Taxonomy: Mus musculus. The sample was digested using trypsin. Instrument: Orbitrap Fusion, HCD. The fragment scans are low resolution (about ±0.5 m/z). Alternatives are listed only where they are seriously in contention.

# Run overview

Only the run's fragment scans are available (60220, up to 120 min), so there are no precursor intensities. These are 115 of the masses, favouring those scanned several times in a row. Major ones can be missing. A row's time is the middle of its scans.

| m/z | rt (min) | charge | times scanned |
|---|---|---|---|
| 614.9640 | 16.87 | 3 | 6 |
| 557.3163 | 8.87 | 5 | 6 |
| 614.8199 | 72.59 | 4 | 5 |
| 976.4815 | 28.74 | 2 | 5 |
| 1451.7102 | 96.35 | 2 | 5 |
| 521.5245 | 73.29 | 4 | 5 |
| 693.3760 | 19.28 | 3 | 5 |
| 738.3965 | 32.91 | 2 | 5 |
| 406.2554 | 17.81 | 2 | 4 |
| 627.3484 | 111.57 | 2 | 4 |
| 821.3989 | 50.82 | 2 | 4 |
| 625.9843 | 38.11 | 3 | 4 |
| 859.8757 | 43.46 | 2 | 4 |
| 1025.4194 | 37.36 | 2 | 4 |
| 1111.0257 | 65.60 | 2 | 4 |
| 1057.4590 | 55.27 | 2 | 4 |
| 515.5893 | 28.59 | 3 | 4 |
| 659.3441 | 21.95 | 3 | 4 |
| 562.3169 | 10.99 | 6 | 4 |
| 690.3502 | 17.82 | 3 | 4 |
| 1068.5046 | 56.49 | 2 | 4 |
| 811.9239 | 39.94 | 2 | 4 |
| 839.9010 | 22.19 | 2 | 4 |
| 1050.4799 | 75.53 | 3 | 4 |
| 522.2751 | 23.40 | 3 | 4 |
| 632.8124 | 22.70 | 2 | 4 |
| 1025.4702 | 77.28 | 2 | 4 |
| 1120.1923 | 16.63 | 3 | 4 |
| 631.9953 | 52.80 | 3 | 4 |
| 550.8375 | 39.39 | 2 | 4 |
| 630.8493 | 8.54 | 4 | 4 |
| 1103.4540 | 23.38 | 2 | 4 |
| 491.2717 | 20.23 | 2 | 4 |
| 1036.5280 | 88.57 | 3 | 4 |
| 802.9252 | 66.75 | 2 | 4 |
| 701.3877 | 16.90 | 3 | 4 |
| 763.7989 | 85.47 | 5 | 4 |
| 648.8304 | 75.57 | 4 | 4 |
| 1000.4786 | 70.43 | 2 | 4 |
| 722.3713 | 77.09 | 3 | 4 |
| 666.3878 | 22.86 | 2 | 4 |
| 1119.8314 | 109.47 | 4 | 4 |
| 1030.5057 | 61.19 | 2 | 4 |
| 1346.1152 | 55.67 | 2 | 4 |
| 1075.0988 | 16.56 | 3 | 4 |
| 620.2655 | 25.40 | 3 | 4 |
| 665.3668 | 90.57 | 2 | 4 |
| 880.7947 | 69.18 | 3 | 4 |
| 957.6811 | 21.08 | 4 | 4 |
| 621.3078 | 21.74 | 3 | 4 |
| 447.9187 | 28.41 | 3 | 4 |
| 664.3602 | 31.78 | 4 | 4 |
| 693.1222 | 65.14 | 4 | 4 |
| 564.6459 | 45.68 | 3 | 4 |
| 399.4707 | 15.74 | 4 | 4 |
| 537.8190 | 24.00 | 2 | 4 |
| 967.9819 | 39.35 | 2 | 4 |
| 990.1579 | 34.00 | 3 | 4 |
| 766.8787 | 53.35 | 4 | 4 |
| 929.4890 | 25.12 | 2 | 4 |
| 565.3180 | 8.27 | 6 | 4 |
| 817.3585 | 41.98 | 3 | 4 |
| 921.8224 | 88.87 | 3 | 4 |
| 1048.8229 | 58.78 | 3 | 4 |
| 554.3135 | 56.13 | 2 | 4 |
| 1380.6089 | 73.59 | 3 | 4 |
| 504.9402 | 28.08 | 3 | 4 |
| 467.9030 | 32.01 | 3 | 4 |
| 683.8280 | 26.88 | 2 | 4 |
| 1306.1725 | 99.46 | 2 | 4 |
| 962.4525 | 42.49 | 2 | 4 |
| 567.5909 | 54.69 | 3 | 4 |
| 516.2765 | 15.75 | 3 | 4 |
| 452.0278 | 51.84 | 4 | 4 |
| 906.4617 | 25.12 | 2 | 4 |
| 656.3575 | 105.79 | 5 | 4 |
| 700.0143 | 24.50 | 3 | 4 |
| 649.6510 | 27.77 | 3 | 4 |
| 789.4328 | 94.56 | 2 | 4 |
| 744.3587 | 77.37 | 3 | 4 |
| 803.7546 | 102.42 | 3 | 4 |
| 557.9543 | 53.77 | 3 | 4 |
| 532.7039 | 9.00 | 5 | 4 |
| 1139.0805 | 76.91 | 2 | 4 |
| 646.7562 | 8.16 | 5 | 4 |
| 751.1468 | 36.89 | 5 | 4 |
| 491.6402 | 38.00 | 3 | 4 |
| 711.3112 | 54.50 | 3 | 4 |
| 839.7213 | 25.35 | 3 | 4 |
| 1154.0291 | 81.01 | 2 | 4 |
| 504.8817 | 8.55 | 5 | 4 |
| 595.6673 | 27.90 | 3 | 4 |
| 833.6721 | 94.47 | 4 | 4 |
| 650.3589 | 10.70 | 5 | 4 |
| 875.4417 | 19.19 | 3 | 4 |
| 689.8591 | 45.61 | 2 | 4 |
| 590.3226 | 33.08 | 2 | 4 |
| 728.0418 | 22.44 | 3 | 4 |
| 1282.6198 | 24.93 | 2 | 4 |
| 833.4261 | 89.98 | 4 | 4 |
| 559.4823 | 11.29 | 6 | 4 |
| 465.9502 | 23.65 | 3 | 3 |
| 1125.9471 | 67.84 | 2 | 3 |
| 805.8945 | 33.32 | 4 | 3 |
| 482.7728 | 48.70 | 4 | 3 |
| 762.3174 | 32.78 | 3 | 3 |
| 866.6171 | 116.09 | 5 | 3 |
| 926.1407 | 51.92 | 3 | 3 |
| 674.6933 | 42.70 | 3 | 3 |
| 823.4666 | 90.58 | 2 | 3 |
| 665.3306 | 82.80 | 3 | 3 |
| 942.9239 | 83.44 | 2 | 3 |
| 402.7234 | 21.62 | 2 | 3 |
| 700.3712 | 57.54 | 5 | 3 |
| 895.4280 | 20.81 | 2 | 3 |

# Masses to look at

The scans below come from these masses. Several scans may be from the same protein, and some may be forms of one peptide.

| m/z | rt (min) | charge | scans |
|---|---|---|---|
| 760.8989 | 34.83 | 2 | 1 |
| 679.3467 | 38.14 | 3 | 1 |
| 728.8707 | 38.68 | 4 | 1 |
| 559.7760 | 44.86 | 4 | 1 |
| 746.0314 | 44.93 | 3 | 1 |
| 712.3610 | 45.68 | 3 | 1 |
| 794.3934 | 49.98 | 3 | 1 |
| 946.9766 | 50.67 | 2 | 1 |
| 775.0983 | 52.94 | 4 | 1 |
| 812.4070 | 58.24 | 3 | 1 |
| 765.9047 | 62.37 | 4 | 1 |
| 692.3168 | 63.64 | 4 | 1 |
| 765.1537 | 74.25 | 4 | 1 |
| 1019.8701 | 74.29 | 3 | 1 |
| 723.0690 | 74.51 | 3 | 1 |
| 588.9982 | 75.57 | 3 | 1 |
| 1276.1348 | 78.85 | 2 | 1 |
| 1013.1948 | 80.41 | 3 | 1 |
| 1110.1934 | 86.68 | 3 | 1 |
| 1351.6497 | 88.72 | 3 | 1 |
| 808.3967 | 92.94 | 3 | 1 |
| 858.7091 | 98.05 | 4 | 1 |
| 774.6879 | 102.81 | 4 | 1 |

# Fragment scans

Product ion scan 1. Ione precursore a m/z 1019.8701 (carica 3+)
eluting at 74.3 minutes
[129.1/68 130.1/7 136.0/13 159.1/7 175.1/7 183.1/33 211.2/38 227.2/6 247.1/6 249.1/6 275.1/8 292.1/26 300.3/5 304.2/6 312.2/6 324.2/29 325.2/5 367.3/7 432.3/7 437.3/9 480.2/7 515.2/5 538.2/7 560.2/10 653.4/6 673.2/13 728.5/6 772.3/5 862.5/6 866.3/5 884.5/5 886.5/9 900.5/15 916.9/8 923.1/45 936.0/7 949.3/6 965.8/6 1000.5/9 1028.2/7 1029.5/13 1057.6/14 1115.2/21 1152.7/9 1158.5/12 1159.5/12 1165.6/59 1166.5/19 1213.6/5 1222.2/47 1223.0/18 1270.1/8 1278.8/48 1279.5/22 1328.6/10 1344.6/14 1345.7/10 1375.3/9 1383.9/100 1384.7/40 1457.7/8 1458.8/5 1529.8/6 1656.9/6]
Explained peaks:
* 175.1 = y1 +R
* 304.2 = y2 +E
* 432.3 = y3 +K
* 560.2 = y4 +Q
* 772.3 = y6 +VL
* 900.5 = y7 +Q
* 1029.5 = y8 +E
* 515.2 = y8^2
* 1158.5 = y9 +E
* 1344.6 = y10 +W
* 1457.7 = y11 +L
* 1656.9 = y13 +QA
* 886.5 = y14^2 +D
* 936.0 = y15^2 +V
* 1000.5 = y16^2 +Q
* 1057.6 = y17^2 +D
* 1115.2 = y18^2 +D
* 1165.6 = y19^2 +T
* 1222.2 = y20^2 +L
* 1278.8 = y21^2 +I
* 1383.9 = y23^2 +PI
* 923.1 = y23^3
* 292.1 = b2 +YK
* 728.5 = b6
* 1529.8 = b13
* 275.1 = b2-NH3
* 673.2 = y5 or y10^2
* 136.0 = Y immonium
* 159.1 = W immonium
* 1345.7 = y10+i
* 1458.8 = y11+i
Best hit: YKPIILTDDQVDQALWEEQVLQKER
Assignment confidence: secure
Protein: Mitochondrial import inner membrane translocase subunit Tim29 (Timm29, Q8BGX2)

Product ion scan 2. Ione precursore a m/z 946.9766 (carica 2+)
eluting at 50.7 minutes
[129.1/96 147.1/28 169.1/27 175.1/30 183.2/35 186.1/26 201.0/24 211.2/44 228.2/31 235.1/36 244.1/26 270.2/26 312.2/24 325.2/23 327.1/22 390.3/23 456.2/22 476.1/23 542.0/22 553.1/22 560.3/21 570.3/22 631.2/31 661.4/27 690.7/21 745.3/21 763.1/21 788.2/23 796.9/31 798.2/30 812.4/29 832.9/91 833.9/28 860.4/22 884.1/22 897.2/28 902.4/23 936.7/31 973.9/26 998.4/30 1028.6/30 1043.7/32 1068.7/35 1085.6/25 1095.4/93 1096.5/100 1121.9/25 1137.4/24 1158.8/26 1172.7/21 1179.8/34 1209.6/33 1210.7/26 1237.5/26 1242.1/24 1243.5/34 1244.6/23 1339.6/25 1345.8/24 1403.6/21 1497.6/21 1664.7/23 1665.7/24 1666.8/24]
Explained peaks:
* 175.1 = y1 +R
* 812.4 = y6
* 998.4 = y7 +W
* 1095.4 = y8 +P
* 1209.6 = y9 +N
* 1664.7 = y14
* 832.9 = y14^2
* 897.2 = y15^2 +K
* 228.2 = b2 +VK
* 325.2 = b3 +P
* 211.2 = b2-NH3
* 1210.7 = y9+i
* 1665.7 = y14+i
Best hit: VKPASAENPWLTEYMR picked at isotope +1
Assignment confidence: probable
Protein: Centriole, cilia and spindle-associated protein (Ccsap, Q8QZT2)

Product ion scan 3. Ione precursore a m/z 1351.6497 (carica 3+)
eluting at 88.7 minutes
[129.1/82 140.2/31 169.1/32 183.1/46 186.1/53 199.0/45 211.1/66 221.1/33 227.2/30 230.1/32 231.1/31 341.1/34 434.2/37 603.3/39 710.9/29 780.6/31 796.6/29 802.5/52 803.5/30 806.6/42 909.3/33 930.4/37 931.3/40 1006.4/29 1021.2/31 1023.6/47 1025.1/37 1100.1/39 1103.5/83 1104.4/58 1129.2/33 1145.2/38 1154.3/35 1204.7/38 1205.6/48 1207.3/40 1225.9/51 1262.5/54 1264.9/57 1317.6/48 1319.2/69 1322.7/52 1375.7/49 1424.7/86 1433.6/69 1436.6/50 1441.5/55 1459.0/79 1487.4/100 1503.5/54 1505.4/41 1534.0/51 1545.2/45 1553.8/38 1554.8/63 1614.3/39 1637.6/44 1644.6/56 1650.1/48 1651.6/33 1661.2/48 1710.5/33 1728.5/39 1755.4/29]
Explained peaks: nothing assigned
Best hit: unknown

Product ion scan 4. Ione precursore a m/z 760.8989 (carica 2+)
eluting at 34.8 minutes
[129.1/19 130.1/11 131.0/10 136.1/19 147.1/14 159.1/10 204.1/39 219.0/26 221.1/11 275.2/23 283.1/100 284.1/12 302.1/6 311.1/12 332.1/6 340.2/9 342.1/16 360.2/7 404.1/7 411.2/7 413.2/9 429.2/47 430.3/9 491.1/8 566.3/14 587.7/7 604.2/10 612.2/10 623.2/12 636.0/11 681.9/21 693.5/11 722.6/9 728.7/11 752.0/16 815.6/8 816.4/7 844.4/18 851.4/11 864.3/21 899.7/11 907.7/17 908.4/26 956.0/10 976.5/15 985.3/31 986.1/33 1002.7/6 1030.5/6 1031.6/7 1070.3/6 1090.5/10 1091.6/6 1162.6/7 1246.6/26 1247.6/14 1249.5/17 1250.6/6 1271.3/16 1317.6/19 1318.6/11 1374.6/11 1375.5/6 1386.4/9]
Explained peaks:
* 147.1 = y1 +K
* 204.1 = y2 +G
* 275.2 = y3 +A
* 404.1 = y4 +E
* 491.1 = y5 +S
* 604.2 = y6 +L
* 360.2 = y7^2 +D
* 1162.6 = y11
* 1249.5 = y12 +S
* 681.9 = y13^2 +L
* 159.1 = b2 +SA
* 1030.5 = b10
* 1246.6 = b12 +SE
* 1317.6 = b13 +A
* 1374.6 = b14 +G
* 129.1 = y1-H2O
* 342.1 = b4-NH3
* 429.2 = y8-H2O^2 or b5-NH3
* 752.0 = prec-H2O^2
* 1247.6 = b12+i
* 1250.6 = y12+i
* 1318.6 = b13+i
* 1375.5 = b14+i
Best hit: SALSSSLRDLSEAGK
Assignment confidence: secure
Protein: IQ motif and SEC7 domain-containing protein 1 (Iqsec1, Q8R0S2)

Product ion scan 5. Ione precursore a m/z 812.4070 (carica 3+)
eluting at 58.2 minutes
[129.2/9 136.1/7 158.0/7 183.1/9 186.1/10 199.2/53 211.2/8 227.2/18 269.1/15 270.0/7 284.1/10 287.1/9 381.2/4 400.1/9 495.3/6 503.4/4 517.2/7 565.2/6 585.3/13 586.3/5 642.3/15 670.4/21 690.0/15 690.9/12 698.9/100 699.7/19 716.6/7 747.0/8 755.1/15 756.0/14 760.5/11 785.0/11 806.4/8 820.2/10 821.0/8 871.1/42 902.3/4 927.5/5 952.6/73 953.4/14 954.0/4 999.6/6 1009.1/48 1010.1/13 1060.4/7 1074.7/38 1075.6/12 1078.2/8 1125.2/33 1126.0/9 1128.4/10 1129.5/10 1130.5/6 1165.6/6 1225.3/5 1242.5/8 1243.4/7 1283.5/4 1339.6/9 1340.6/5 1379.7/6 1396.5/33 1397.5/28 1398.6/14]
Explained peaks:
* 517.2 = y5
* 642.3 = y11^2
* 820.2 = y15^2
* 871.1 = y16^2 +T
* 952.6 = y17^2 +Y
* 1074.7 = y19^2 +ML
* 1125.2 = y20^2 +T
* 186.1 = b2 +NA
* 287.1 = b3 +T
* 902.3 = b16^2
* 269.1 = b3-H2O
* 400.1 = b4-H2O or y4-H2O
* 785.0 = y14^2 or b14^2
* 1009.1 = y18^2 or b18^2
* 806.4 = prec-H2O^3
* 136.1 = Y immonium
Best hit: NATMLYTASQAFLRHPDVAATR picked at isotope +1
Assignment confidence: probable
Protein: Catenin alpha-2 (Ctnna2, Q61301)

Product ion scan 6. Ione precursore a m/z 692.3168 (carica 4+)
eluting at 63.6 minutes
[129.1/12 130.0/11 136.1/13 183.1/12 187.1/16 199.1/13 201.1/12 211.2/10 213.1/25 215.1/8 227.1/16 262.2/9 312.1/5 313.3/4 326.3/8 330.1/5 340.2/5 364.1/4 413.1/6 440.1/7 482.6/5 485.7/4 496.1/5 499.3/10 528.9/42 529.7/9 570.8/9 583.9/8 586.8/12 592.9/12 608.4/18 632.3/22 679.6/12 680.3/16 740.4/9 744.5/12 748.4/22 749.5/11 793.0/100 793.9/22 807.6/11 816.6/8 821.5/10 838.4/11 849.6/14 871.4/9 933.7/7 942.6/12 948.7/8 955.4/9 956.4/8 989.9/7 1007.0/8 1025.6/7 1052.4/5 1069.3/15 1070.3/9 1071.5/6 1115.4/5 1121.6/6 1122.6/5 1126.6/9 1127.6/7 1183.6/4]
Explained peaks:
* 312.1 = y2 +HR
* 440.1 = y3 +Q
* 1025.6 = y8
* 586.8 = y9^2 +F
* 744.5 = y11^2 +EW
* 793.0 = y12^2 +P
* 528.9 = y12^3
* 849.6 = y13^2 +L
* 942.6 = y15^2 +GE
* 1007.0 = y16^2 +E
* 1071.5 = y17^2 +E
* 496.1 = b4
* 1069.3 = b9
* 871.4 = b14^2
* 364.1 = b3-H2O
* 1052.4 = b9-NH3
* 680.3 = y5-NH3 or y10^2
* 136.1 = Y immonium
* 1070.3 = b9+i
Best hit: YAFNEEEGELPEWFAQEEKQHR
Assignment confidence: secure
Protein: pre-rRNA 2'-O-ribose RNA methyltransferase FTSJ3 (Ftsj3, Q9DBE9)

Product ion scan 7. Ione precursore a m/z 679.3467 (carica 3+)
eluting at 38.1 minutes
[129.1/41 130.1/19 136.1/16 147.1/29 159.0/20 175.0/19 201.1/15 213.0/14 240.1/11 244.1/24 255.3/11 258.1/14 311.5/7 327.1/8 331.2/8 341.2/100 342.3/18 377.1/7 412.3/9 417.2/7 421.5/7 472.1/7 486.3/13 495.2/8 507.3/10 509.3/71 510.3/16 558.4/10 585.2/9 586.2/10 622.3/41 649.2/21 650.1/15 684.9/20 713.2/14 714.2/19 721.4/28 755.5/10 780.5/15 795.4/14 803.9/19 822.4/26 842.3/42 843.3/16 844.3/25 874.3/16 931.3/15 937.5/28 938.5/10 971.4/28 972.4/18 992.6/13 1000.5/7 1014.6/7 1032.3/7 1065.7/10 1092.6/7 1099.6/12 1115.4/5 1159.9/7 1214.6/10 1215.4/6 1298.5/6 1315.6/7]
Explained peaks:
* 147.1 = y1 +K
* 244.1 = y2 +P
* 341.2 = y3 +P
* 412.3 = y4 +A
* 509.3 = y5 +P
* 622.3 = y6 +L
* 721.4 = y7 +V
* 822.4 = y8 +T
* 937.5 = y9 +D
* 1065.7 = y10 +Q
* 258.1 = b3 +GAE
* 713.2 = b7
* 842.3 = b8 +E
* 971.4 = b9 +E
* 486.3 = b9^2
* 1099.6 = b10 +Q
* 1214.6 = b11 +D
* 1315.6 = b12 +T
* 240.1 = b3-H2O
* 1298.5 = b12-NH3
* 803.9 = b15-H2O^2
* 129.1 = b2 or y1-H2O
* 255.3 = y5^2 or b5-H2O^2
* 755.5 = y14^2 or b14-H2O^2
* 843.3 = b8+i
* 938.5 = y9+i
* 972.4 = b9+i
* 1215.4 = b11+i
Best hit: GAELRDAEEQDTVLPAPPK
Assignment confidence: secure
Protein: Centriole, cilia and spindle-associated protein (Ccsap, Q8QZT2)

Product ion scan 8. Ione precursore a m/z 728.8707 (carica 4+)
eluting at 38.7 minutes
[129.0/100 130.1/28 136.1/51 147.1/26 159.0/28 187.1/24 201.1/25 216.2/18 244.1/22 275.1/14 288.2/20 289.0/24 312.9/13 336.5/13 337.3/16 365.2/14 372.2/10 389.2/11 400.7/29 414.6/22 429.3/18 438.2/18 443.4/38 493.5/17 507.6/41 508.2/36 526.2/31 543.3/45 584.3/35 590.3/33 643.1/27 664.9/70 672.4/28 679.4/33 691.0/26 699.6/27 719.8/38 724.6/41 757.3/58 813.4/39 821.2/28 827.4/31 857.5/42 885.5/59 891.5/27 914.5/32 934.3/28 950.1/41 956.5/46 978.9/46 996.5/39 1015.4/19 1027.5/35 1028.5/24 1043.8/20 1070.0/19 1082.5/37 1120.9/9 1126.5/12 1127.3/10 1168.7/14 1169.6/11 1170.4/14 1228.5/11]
Explained peaks:
* 288.2 = y4^2
* 365.2 = y6^2 +PG
* 857.5 = y7 +K
* 429.3 = y7^2
* 956.5 = y8 +V
* 1027.5 = y9 +A
* 1126.5 = y10 +V
* 914.5 = y19^2
* 950.1 = y20^2 +A
* 1168.7 = y25^2
* 289.0 = b4^2
* 414.6 = b7^2 +GGH
* 885.5 = b8 +G
* 443.4 = b8^2
* 507.6 = b9^2 +E
* 543.3 = b10^2 +A
* 978.9 = b21^2
* 129.0 = a1
* 664.9 = b13^2 or y12^2
* 757.3 = b16^2 or y15^2
* 724.6 = prec-H2O^4
* 159.0 = W immonium
* 1127.3 = y10+i
Best hit: RFWSGGHGEAGGEAGGATTVAVKPGLWTR
Assignment confidence: secure
Protein: Mitochondrial import inner membrane translocase subunit Tim29 (Timm29, Q8BGX2)

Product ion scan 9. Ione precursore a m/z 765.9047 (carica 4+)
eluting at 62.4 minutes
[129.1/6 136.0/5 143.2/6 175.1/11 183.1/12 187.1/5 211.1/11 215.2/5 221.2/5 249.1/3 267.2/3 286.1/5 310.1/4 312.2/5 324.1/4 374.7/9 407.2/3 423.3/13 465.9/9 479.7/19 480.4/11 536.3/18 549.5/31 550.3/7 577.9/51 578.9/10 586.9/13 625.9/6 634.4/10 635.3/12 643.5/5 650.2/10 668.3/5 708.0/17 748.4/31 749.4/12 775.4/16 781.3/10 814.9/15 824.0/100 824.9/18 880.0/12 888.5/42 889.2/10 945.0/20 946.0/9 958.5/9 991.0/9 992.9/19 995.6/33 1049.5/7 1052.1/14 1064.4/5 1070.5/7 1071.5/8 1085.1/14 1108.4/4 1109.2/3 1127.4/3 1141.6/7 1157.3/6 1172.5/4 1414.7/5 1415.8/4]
Explained peaks:
* 175.1 = y1 +R
* 267.2 = y4^2 +RSD
* 625.9 = y11^2
* 775.4 = y14^2 +PSD
* 824.0 = y15^2 +P
* 549.5 = y15^3
* 888.5 = y16^2 +E
* 945.0 = y17^2 +I
* 995.6 = y18^2 +T
* 1052.1 = y19^2 +L
* 1108.4 = y20^2 +L
* 1157.3 = y21^2 +P
* 635.3 = b5
* 748.4 = b6 +L
* 374.7 = b6^2
* 423.3 = b7^2 +P
* 958.5 = b8 +L
* 479.7 = b8^2
* 1071.5 = b9 +L
* 536.3 = b9^2
* 1172.5 = b10 +T
* 643.5 = b11^2 +I
* 1414.7 = b12 +E
* 708.0 = b12^2
* 992.9 = b18^2
* 814.9 = y15-H2O^2
* 577.9 = b10-H2O^2
* 586.9 = b10^2 or y16-H2O^3
* 749.4 = b6+i
* 1415.8 = b12+i
Best hit: LRVEHLPLLTIEPPSDSSVELSDRSDR
Assignment confidence: secure
Protein: IQ motif and SEC7 domain-containing protein 1 (Iqsec1, Q8R0S2)

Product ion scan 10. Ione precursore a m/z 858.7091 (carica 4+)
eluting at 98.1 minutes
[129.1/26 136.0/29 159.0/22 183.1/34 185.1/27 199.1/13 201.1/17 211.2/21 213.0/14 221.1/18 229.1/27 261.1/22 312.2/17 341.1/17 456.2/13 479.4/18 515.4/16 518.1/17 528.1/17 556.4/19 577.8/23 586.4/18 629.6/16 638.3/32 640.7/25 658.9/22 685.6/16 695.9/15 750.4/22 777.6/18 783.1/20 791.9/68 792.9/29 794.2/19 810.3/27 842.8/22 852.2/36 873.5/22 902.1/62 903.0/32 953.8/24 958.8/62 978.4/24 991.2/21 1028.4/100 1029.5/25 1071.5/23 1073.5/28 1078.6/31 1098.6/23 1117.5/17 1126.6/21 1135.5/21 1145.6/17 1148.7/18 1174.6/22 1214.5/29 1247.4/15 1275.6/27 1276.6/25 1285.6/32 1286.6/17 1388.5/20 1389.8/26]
Explained peaks:
* 1028.4 = y9
* 1285.6 = y12 +ASV
* 791.9 = y15^2 +PTV
* 873.5 = y16^2 +Y
* 902.1 = y17^2 +G
* 958.8 = y18^2 +I
* 261.1 = b2 +FL
* 1073.5 = b10
* 1275.6 = b12 +VC
* 638.3 = b12^2
* 129.1 = y1-H2O
* 136.0 = Y immonium
* 1029.5 = y9+i
* 1276.6 = b12+i
* 1286.6 = y12+i
Best hit: FLEGVRNVASVCLQIGYPTVASVPHSIINGYK
Assignment confidence: probable
Protein: Large ribosomal subunit protein uL10 (Rplp0, P14869)

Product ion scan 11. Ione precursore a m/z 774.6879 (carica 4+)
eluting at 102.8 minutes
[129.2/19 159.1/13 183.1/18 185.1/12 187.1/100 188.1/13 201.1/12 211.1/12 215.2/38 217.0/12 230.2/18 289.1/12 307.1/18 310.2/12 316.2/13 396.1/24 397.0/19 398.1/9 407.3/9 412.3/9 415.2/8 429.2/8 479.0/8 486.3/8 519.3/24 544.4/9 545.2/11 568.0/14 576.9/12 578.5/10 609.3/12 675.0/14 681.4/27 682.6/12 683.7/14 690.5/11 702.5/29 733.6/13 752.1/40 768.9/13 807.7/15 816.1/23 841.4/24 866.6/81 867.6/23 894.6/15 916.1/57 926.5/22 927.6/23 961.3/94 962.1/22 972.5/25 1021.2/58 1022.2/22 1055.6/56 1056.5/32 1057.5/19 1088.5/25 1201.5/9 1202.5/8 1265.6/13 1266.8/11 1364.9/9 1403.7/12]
Explained peaks:
* 1088.5 = y11
* 1201.5 = y12 +L
* 1403.7 = y14 +TT
* 702.5 = y14^2
* 752.1 = y15^2 +V
* 816.1 = y16^2 +Q
* 866.6 = y17^2 +T
* 916.1 = y18^2 +V
* 1021.2 = y20^2 +PL
* 681.4 = y20^3
* 894.6 = y25^3
* 961.3 = y27^3 +TV
* 215.2 = b2 +TL
* 316.2 = b3 +T
* 415.2 = b4 +V
* 544.4 = b5 +E
* 407.3 = b7^2 +RL
* 926.5 = b8 +L
* 1055.6 = b9 +E
* 576.9 = b10^2 +P
* 1265.6 = b11 +L
* 1364.9 = b12 +V
* 733.6 = b13^2 +T
* 187.1 = a2
* 972.5 = y19^2 or y10-NH3
* 1056.5 = b9+i
* 1202.5 = y12+i
* 1266.8 = b11+i
Best hit: TLTVERLLEPLVTQVTTLVNTSNKGPSGK
Assignment confidence: secure
Protein: Catenin alpha-2 (Ctnna2, Q61301)

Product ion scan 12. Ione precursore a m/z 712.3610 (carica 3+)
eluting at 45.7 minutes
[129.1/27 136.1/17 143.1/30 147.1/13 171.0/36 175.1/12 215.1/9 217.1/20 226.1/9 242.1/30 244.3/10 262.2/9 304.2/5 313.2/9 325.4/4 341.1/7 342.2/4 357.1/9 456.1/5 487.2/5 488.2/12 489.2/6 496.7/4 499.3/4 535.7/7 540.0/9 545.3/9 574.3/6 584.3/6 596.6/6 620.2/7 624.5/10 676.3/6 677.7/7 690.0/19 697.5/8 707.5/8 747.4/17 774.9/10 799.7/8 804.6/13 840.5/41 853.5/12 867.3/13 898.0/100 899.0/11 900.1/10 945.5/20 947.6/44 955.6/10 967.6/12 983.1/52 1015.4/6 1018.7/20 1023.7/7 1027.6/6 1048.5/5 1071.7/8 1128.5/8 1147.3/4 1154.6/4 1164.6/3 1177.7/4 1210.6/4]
Explained peaks:
* 175.1 = y1 +R
* 540.0 = y9^2
* 690.0 = y12^2 +GEN
* 747.4 = y13^2 +D
* 840.5 = y15^2 +AD
* 898.0 = y16^2 +D
* 947.6 = y17^2 +V
* 983.1 = y18^2 +A
* 1018.7 = y19^2 +A
* 171.0 = b2 +VA
* 242.1 = b3 +A
* 341.1 = b4 +V
* 456.1 = b5 +D
* 1128.5 = b12
* 143.1 = a2
* 313.2 = a4
* 136.1 = Y immonium
Best hit: VAAVDADDGENARLTYSIVR
Assignment confidence: secure
Protein: MKIAA1400 protein (Pcdh10, Q80TE2)

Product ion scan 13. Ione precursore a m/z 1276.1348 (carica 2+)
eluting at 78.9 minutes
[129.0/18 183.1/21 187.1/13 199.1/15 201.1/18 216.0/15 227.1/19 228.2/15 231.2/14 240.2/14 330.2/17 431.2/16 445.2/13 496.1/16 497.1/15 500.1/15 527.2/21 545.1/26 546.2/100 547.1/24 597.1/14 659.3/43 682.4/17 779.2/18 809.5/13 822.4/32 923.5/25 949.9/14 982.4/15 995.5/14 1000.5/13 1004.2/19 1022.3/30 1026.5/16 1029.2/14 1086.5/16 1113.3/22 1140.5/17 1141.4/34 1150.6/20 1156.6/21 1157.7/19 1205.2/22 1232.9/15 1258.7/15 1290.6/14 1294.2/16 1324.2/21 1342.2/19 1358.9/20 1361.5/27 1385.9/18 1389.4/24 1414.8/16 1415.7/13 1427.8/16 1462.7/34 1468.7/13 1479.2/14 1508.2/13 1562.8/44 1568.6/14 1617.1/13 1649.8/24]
Explained peaks:
* 546.2 = y5
* 659.3 = y6 +L
* 822.4 = y7 +Y
* 923.5 = y8 +T
* 1150.6 = y10 +QV
* 1562.8 = y14
* 1649.8 = y15 +S
* 1004.2 = y18^2 +PEM
* 330.2 = b3 +DLT
* 545.1 = b5 +QS
* 1086.5 = b10
* 431.2 = y4-H2O
* 527.2 = b5-H2O
* 201.1 = a2
* 547.1 = y5+i
Best hit: DLTQSPEMSPTTIQVTYLPSSQK
Assignment confidence: secure
Protein: Protein C1orf43 homolog (Q8R092)

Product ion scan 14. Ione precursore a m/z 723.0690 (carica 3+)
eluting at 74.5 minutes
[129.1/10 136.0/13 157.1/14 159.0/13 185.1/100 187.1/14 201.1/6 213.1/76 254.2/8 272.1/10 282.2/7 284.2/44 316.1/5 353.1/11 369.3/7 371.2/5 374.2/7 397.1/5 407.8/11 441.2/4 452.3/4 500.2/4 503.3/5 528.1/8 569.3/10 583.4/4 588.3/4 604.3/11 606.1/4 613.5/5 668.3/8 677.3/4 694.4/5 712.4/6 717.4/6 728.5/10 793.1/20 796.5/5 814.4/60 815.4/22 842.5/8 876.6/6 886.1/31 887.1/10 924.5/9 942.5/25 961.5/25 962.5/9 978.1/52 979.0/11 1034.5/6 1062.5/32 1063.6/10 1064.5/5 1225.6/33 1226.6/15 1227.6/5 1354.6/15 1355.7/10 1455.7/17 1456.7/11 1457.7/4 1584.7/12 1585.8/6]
Explained peaks:
* 374.2 = y3 +KVK
* 503.3 = y4 +E
* 604.3 = y5 +T
* 717.4 = y6 +L
* 814.4 = y7 +P
* 407.8 = y7^2
* 961.5 = y8 +F
* 1062.5 = y9 +T
* 1225.6 = y10 +Y
* 613.5 = y10^2
* 1354.6 = y11 +E
* 452.3 = y11^3
* 1455.7 = y12 +T
* 728.5 = y12^2
* 1584.7 = y13 +E
* 793.1 = y13^2
* 842.5 = y14^2 +V
* 886.1 = y15^2 +S
* 978.1 = y17^2 +AL
* 1034.5 = y18^2 +L
* 213.1 = b2 +VL
* 284.2 = b3 +A
* 397.1 = b4 +L
* 583.4 = b6 +SV
* 712.4 = b7 +E
* 677.3 = b12^2
* 129.1 = y1-H2O
* 796.5 = y7-H2O
* 694.4 = b7-H2O
* 924.5 = b9-H2O
* 668.3 = b12-H2O^2
* 185.1 = a2
* 369.3 = a4
* 942.5 = b9 or y16^2
* 136.0 = Y immonium
* 815.4 = y7+i
* 962.5 = y8+i
* 1063.6 = y9+i
* 1226.6 = y10+i
* 1355.7 = y11+i
* 1456.7 = y12+i
* 1585.8 = y13+i
Best hit: VLALSVETEYTFPLTEKVK
Assignment confidence: secure
Protein: Large ribosomal subunit protein uL10 (Rplp0, P14869)

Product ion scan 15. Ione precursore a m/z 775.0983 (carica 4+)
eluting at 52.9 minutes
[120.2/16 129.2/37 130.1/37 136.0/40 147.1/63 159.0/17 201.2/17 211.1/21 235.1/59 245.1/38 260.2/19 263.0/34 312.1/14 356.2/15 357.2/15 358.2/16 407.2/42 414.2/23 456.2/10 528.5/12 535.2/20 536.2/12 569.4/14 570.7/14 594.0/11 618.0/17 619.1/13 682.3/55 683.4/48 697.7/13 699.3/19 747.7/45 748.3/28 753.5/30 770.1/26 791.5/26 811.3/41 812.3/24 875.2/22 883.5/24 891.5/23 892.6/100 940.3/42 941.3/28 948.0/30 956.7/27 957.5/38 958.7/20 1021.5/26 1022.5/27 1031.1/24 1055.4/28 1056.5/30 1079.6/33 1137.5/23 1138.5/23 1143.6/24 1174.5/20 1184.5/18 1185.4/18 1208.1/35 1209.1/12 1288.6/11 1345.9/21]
Explained peaks:
* 147.1 = y1 +K
* 260.2 = y2 +I
* 407.2 = y3 +F
* 682.3 = y5 +FQ
* 811.3 = y6 +E
* 940.3 = y7 +E
* 1055.4 = y8 +D
* 1184.5 = y9 +E
* 263.0 = b2 +YV
* 1137.5 = b10
* 569.4 = b10^2
* 618.0 = b11^2 +P
* 747.7 = b13^2 +ME
* 791.5 = b14^2 +S
* 892.6 = b16^2 +SD
* 956.7 = b17^2 +E
* 1021.5 = b18^2 +E
* 1143.6 = b20^2 +DE
* 1208.1 = b21^2 +E
* 245.1 = b2-H2O
* 883.5 = b16-H2O^2
* 948.0 = b17-H2O^2
* 235.1 = a2
* 535.2 = b5 or y4
* 1345.9 = y22^2 or b23^2
* 120.2 = F immonium
* 136.0 = Y immonium
* 812.3 = y6+i
* 941.3 = y7+i
Best hit: YVSGKRPDYAPMESSDEEDEEFQFIK picked at isotope +1
Assignment confidence: probable
Protein: Microfibrillar-associated protein 1A (Mfap1a, C0HKD8)

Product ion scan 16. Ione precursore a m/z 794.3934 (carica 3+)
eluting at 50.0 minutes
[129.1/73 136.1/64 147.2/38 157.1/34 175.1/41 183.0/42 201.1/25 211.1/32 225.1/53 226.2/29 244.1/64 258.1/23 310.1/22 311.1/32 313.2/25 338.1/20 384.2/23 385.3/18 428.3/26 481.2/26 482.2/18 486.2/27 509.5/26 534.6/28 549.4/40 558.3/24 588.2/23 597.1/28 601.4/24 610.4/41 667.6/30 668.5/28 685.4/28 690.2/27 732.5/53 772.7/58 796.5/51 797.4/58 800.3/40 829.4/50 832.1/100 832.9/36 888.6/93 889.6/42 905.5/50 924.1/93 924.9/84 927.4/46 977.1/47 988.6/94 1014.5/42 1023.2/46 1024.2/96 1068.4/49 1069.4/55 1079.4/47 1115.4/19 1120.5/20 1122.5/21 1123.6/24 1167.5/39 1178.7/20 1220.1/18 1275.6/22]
Explained peaks:
* 147.2 = y1 +K
* 905.5 = y9
* 1068.4 = y10 +Y
* 1167.5 = y11 +V
* 1079.4 = y20^2
* 225.1 = b2 +SH
* 338.1 = b3 +L
* 800.3 = b7
* 1014.5 = b9 +DV
* 1115.4 = b10 +T
* 558.3 = b10^2
* 832.1 = b15^2
* 129.1 = y1-H2O
* 588.2 = y6-NH3
* 310.1 = a3
* 136.1 = Y immonium
Best hit: SHLDAIYDVTVVYEGNEKGSGK
Assignment confidence: secure
Protein: 1-acyl-sn-glycerol-3-phosphate acyltransferase epsilon (Agpat5, Q9D1E8)

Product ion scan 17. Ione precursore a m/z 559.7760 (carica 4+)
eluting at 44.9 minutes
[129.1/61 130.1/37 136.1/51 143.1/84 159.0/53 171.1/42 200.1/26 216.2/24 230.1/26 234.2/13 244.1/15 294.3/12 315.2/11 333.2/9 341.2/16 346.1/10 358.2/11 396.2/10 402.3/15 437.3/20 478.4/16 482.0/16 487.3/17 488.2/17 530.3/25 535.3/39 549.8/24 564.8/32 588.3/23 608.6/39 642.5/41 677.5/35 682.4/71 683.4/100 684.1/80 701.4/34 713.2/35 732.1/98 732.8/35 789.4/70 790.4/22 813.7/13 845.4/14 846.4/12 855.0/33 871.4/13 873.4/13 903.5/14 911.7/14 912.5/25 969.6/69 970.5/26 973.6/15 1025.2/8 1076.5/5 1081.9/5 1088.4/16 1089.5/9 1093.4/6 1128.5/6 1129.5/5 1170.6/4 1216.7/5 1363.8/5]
Explained peaks:
* 402.3 = y3 +QVR
* 530.3 = y4 +K
* 845.4 = y6 +WE
* 973.6 = y7 +Q
* 487.3 = y7^2
* 1088.4 = y8 +D
* 1216.7 = y9 +K
* 1363.8 = y10 +F
* 682.4 = y10^2
* 732.1 = y11^2 +V
* 855.0 = y13^2 +MD
* 969.6 = y15^2 +DN
* 713.2 = y17^3 +AQ
* 171.1 = b2 +VA
* 873.4 = b8
* 437.3 = b8^2
* 396.2 = b4-H2O
* 143.1 = a2
* 608.6 = y14^3 or y9^2
* 789.4 = y12^2 or b13^2
* 159.0 = W immonium
* 1089.5 = y8+i
Best hit: VAQDNMDVFKDQWEKQVR
Assignment confidence: secure
Protein: Catenin alpha-2 (Ctnna2, Q61301)

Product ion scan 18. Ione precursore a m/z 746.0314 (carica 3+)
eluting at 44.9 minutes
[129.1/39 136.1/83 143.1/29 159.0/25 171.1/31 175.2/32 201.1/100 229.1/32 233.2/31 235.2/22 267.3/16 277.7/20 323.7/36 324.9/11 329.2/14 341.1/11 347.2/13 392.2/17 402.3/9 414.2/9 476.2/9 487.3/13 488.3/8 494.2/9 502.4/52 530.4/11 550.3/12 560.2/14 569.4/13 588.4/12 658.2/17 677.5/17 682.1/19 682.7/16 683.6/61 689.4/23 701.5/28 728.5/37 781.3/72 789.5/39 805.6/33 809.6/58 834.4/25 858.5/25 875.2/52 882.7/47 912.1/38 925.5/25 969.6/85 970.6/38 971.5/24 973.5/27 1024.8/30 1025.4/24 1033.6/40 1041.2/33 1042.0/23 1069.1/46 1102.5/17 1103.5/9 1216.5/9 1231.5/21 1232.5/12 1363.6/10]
Same neutral mass as scan 17, at another charge and at about the same time. Recurring here: scan 17's y3, y4, y7, y7^2, y9, y10, y10^2 and y15^2.
Explained peaks:
* 175.2 = y1 +R
* 402.3 = y3 +QV
* 530.4 = y4 +K
* 973.5 = y7 +QWE
* 487.3 = y7^2
* 1216.5 = y9 +KD
* 1363.6 = y10 +F
* 682.7 = y10^2
* 912.1 = y14^2
* 969.6 = y15^2 +D
* 1033.6 = y16^2 +Q
* 689.4 = y16^3
* 1069.1 = y17^2 +A
* 171.1 = b2 +VA
* 414.2 = b4 +QD
* 143.1 = a2
* 789.5 = y12^2 or b13^2
* 159.0 = W immonium
Best hit: VAQDNMDVFKDQWEKQVR
Assignment confidence: secure
Protein: Catenin alpha-2 (Ctnna2, Q61301)

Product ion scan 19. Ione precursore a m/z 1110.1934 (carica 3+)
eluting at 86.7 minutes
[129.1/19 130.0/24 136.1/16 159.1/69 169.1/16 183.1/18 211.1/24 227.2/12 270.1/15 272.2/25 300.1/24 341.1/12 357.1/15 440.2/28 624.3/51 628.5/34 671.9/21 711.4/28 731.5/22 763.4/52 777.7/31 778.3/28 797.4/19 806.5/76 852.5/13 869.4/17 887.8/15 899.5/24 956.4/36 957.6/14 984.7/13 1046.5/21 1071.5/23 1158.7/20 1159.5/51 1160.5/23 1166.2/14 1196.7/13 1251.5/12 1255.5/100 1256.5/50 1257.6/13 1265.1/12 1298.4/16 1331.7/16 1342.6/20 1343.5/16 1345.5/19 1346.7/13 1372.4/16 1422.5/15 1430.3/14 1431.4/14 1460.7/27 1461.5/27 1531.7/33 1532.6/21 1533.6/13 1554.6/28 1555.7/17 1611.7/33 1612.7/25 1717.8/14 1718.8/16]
Explained peaks:
* 272.2 = y2 +PR
* 440.2 = y4 +PA
* 624.3 = y6 +PS
* 711.4 = y7 +S
* 869.4 = y9 +SA
* 956.4 = y10 +S
* 1071.5 = y11 +D
* 1255.5 = y13 +PS
* 628.5 = y13^2
* 1342.6 = y14 +S
* 671.9 = y14^2
* 1554.6 = y16 +PD
* 777.7 = y16^2
* 1611.7 = y17 +G
* 806.5 = y17^2
* 899.5 = y18^2 +W
* 227.2 = b2 +LL
* 763.4 = b7
* 1046.5 = b9 +PW
* 1159.5 = b10 +L
* 1345.5 = b11 +W
* 1460.7 = b12 +D
* 1531.7 = b13 +A
* 1717.8 = b14 +W
* 887.8 = b15^2 +G
* 797.4 = y17-H2O^2
* 1265.1 = b23-H2O^2
* 159.1 = W immonium
* 1160.5 = b10+i
* 1256.5 = y13+i
* 1343.5 = y14+i
* 1346.7 = b11+i
* 1461.5 = b12+i
* 1532.6 = b13+i
* 1555.7 = y16+i
* 1612.7 = y17+i
* 1718.8 = b14+i
Best hit: LLEQAHAPWLWDAWGPDSPSDSSASPSPAPR
Assignment confidence: secure
Protein: Centriole, cilia and spindle-associated protein (Ccsap, Q8QZT2)

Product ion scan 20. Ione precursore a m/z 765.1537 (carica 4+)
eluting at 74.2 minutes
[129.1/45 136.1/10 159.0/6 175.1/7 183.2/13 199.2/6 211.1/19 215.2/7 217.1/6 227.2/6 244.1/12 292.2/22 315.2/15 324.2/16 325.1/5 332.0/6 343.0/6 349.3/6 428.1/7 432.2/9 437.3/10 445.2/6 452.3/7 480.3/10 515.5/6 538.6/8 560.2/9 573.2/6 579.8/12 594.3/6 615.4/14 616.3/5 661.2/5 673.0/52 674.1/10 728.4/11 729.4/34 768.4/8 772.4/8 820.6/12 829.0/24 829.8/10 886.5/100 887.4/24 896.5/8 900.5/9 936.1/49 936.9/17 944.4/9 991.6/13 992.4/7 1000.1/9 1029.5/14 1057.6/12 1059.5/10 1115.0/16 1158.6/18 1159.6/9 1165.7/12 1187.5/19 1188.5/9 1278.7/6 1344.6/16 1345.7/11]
The same neutral mass as scan 1, in a different charge state and at about the same time. Shared peaks include that scan's y10, y14^2, y15^2, y16^2, y17^2, y18^2, y19^2 and y21^2.
Explained peaks:
* 175.1 = y1 +R
* 432.2 = y3 +KE
* 217.1 = y3^2
* 560.2 = y4 +Q
* 772.4 = y6 +VL
* 900.5 = y7 +Q
* 1029.5 = y8 +E
* 515.5 = y8^2
* 1158.6 = y9 +E
* 579.8 = y9^2
* 1344.6 = y10 +W
* 673.0 = y10^2
* 729.4 = y11^2 +L
* 829.0 = y13^2 +QA
* 886.5 = y14^2 +D
* 936.1 = y15^2 +V
* 1000.1 = y16^2 +Q
* 1057.6 = y17^2 +D
* 1115.0 = y18^2 +D
* 1165.7 = y19^2 +T
* 1278.7 = y21^2 +IL
* 292.2 = b2 +YK
* 615.4 = b5 +PII
* 728.4 = b6 +L
* 944.4 = b8 +TD
* 1059.5 = b9 +D
* 1187.5 = b10 +Q
* 594.3 = b10^2
* 136.1 = Y immonium
* 159.0 = W immonium
* 616.3 = b5+i
* 1188.5 = b10+i
* 1345.7 = y10+i
Best hit: YKPIILTDDQVDQALWEEQVLQKER
Assignment confidence: secure
Protein: Mitochondrial import inner membrane translocase subunit Tim29 (Timm29, Q8BGX2)

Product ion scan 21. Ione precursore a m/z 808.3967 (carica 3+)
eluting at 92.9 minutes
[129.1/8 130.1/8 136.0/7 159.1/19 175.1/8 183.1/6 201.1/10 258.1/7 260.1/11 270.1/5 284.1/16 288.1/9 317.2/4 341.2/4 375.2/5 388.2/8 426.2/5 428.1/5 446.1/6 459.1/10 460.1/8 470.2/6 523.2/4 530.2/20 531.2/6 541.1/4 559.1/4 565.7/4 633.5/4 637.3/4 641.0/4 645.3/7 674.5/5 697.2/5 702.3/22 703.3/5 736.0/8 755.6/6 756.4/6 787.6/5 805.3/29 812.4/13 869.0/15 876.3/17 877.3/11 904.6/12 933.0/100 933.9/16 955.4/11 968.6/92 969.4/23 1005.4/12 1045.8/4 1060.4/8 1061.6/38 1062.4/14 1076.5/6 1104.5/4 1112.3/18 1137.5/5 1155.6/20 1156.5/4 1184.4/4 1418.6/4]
Explained peaks:
* 175.1 = y1 +R
* 317.2 = y3 +AA
* 388.2 = y4 +A
* 459.1 = y5 +A
* 530.2 = y6 +A
* 645.3 = y7 +D
* 702.3 = y8 +G
* 805.3 = y9 +C
* 876.3 = y10 +A
* 1005.4 = y11 +E
* 1076.5 = y12 +A
* 812.4 = y16^2
* 869.0 = y17^2 +L
* 904.6 = y18^2 +A
* 933.0 = y19^2 +G
* 968.6 = y20^2 +A
* 1061.6 = y21^2 +W
* 1112.3 = y22^2 +T
* 1155.6 = y23^2 +S
* 201.1 = b2 +LS
* 559.1 = b5 +TWA
* 674.5 = b12^2
* 1418.6 = b13 +A
* 183.1 = b2-H2O
* 284.1 = b3-H2O
* 470.2 = b4-H2O
* 541.1 = b5-H2O
* 736.0 = y22-H2O^3 or y22-NH3^3
* 136.0 = Y immonium
* 159.1 = W immonium
* 703.3 = y8+i
* 877.3 = y10+i
Best hit: LSTWAGALLRDYAEACGDAAAAAR
Assignment confidence: secure
Protein: Mitochondrial import inner membrane translocase subunit Tim29 (Timm29, Q8BGX2)

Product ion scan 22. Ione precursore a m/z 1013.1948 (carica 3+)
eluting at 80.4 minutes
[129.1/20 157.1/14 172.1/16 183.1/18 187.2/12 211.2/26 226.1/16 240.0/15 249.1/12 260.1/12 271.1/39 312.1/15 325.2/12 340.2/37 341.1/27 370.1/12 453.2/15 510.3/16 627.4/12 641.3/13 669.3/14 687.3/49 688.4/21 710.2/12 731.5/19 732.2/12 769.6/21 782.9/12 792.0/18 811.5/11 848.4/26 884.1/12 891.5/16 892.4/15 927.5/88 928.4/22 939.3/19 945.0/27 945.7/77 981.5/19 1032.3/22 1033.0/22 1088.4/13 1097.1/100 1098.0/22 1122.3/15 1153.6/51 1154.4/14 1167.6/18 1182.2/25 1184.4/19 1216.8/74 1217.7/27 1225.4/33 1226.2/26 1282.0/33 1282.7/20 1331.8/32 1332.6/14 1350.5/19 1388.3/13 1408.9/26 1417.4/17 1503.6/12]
Explained peaks:
* 732.2 = y8
* 260.1 = b3 +GDS
* 687.3 = b7
* 1282.7 = b13
* 792.0 = b16^2 +NGE
* 848.4 = b17^2 +L
* 927.5 = b19^2 +SA
* 1033.0 = b21^2 +PL
* 1097.1 = b22^2 +E
* 769.6 = b23^3 +L
* 1182.2 = b24^2 +G
* 1225.4 = b25^2 +S
* 1282.0 = b26^2 +L
* 1331.8 = b27^2 +V
* 1417.4 = b29^2 +NG
* 187.2 = y2-H2O
* 1216.8 = b25-H2O^2
* 1153.6 = b12 or b23^2
* 688.4 = b7+i
Best hit: GDSVSKLPKGPSENGELSAPLELGSLVNGVS
Assignment confidence: secure
Protein: FMR1 autosomal homolog 2 (Fxr2, A0A991EKZ2)

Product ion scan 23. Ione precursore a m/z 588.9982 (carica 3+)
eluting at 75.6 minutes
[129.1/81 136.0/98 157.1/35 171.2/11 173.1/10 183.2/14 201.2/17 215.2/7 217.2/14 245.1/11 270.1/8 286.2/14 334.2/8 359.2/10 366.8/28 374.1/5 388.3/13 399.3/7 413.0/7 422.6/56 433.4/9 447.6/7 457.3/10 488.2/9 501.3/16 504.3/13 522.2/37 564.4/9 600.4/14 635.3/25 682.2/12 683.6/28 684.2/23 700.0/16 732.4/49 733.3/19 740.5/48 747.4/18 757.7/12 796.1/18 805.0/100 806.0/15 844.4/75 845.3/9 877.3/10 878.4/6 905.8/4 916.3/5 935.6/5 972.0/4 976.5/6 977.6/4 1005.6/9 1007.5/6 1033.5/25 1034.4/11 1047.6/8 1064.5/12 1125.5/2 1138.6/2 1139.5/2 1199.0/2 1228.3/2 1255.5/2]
Explained peaks:
* 359.2 = y3 +ALR
* 522.2 = y4 +Y
* 635.3 = y5 +L
* 732.4 = y6 +P
* 366.8 = y6^2
* 976.5 = y8 +PF
* 1047.6 = y9 +A
* 684.2 = y11^2 +YR
* 740.5 = y12^2 +L
* 805.0 = y13^2 +E
* 157.1 = b2 +GV
* 286.2 = b3 +E
* 399.3 = b4 +L
* 1033.5 = b9
* 270.1 = y2-H2O
* 504.3 = y4-H2O
* 129.1 = a2
* 796.1 = b14^2 or y13-H2O^2
* 136.0 = Y immonium
* 733.3 = y6+i
* 977.6 = y8+i
* 1034.4 = b9+i
Best hit: GVELYRAPFPLYALR
Assignment confidence: secure
Protein: Guanine nucleotide-exchange factor SEC12 (Preb, Q9WUQ2)

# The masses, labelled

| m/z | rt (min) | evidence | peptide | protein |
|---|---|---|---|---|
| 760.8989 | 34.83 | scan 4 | SALSSSLRDLSEAGK | Iqsec1 |
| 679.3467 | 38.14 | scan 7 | GAELRDAEEQDTVLPAPPK | Ccsap |
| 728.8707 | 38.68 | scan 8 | RFWSGGHGEAGGEAGGATTVAVKPGLWTR | Timm29 |
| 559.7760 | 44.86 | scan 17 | VAQDNMDVFKDQWEKQVR | Ctnna2 |
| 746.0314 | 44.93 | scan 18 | VAQDNMDVFKDQWEKQVR | Ctnna2 |
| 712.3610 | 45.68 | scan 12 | VAAVDADDGENARLTYSIVR | Pcdh10 |
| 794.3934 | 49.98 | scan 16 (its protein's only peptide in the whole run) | SHLDAIYDVTVVYEGNEKGSGK | Agpat5 (rests on one peptide) |
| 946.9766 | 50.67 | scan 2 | VKPASAENPWLTEYMR picked at isotope +1 | Ccsap |
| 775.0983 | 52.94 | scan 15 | YVSGKRPDYAPMESSDEEDEEFQFIK picked at isotope +1 | Mfap1a |
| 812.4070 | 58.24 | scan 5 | NATMLYTASQAFLRHPDVAATR picked at isotope +1 | Ctnna2 |
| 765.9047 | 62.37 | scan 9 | LRVEHLPLLTIEPPSDSSVELSDRSDR | Iqsec1 |
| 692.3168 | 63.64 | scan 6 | YAFNEEEGELPEWFAQEEKQHR | Ftsj3 |
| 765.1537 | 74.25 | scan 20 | YKPIILTDDQVDQALWEEQVLQKER | Timm29 |
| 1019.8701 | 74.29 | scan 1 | YKPIILTDDQVDQALWEEQVLQKER | Timm29 |
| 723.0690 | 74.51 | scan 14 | VLALSVETEYTFPLTEKVK | Rplp0 |
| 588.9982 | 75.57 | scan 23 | GVELYRAPFPLYALR | Preb |
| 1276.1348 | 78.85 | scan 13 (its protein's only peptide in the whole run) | DLTQSPEMSPTTIQVTYLPSSQK | Protein C1orf43 homolog (Q8R092) (rests on one peptide) |
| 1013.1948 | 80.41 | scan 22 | GDSVSKLPKGPSENGELSAPLELGSLVNGVS | Fxr2 |
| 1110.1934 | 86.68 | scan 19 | LLEQAHAPWLWDAWGPDSPSDSSASPSPAPR | Ccsap |
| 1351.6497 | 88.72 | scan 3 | unlabelled | - |
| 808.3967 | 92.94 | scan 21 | LSTWAGALLRDYAEACGDAAAAAR | Timm29 |
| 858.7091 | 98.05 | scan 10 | FLEGVRNVASVCLQIGYPTVASVPHSIINGYK | Rplp0 |
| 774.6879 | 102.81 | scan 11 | TLTVERLLEPLVTQVTTLVNTSNKGPSGK | Ctnna2 |

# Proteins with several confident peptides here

- Scans 1, 8, 20 and 21: 3 peptides of Mitochondrial import inner membrane translocase subunit Tim29 (Timm29, Q8BGX2). These scans cover residues 8-60 and 223-247 of its 266 residues.
- Scans 2, 7 and 19: 3 peptides of Centriole, cilia and spindle-associated protein (Ccsap, Q8QZT2). These scans cover residues 39-69, 91-109 and 231-246 of its 252 residues.
- Scans 4 and 9: 2 peptides of IQ motif and SEC7 domain-containing protein 1 (Iqsec1, Q8R0S2). These scans cover residues 370-396 and 918-932 of its 961 residues.
- Scans 5, 11, 17 and 18: 3 peptides of Catenin alpha-2 (Ctnna2, Q61301). These scans cover residues 21-49, 216-237 and 477-494 of its 953 residues.
- Scans 10 and 14: 2 peptides of Large ribosomal subunit protein uL10 (Rplp0, P14869). These scans cover residues 215-246 and 248-266 of its 317 residues.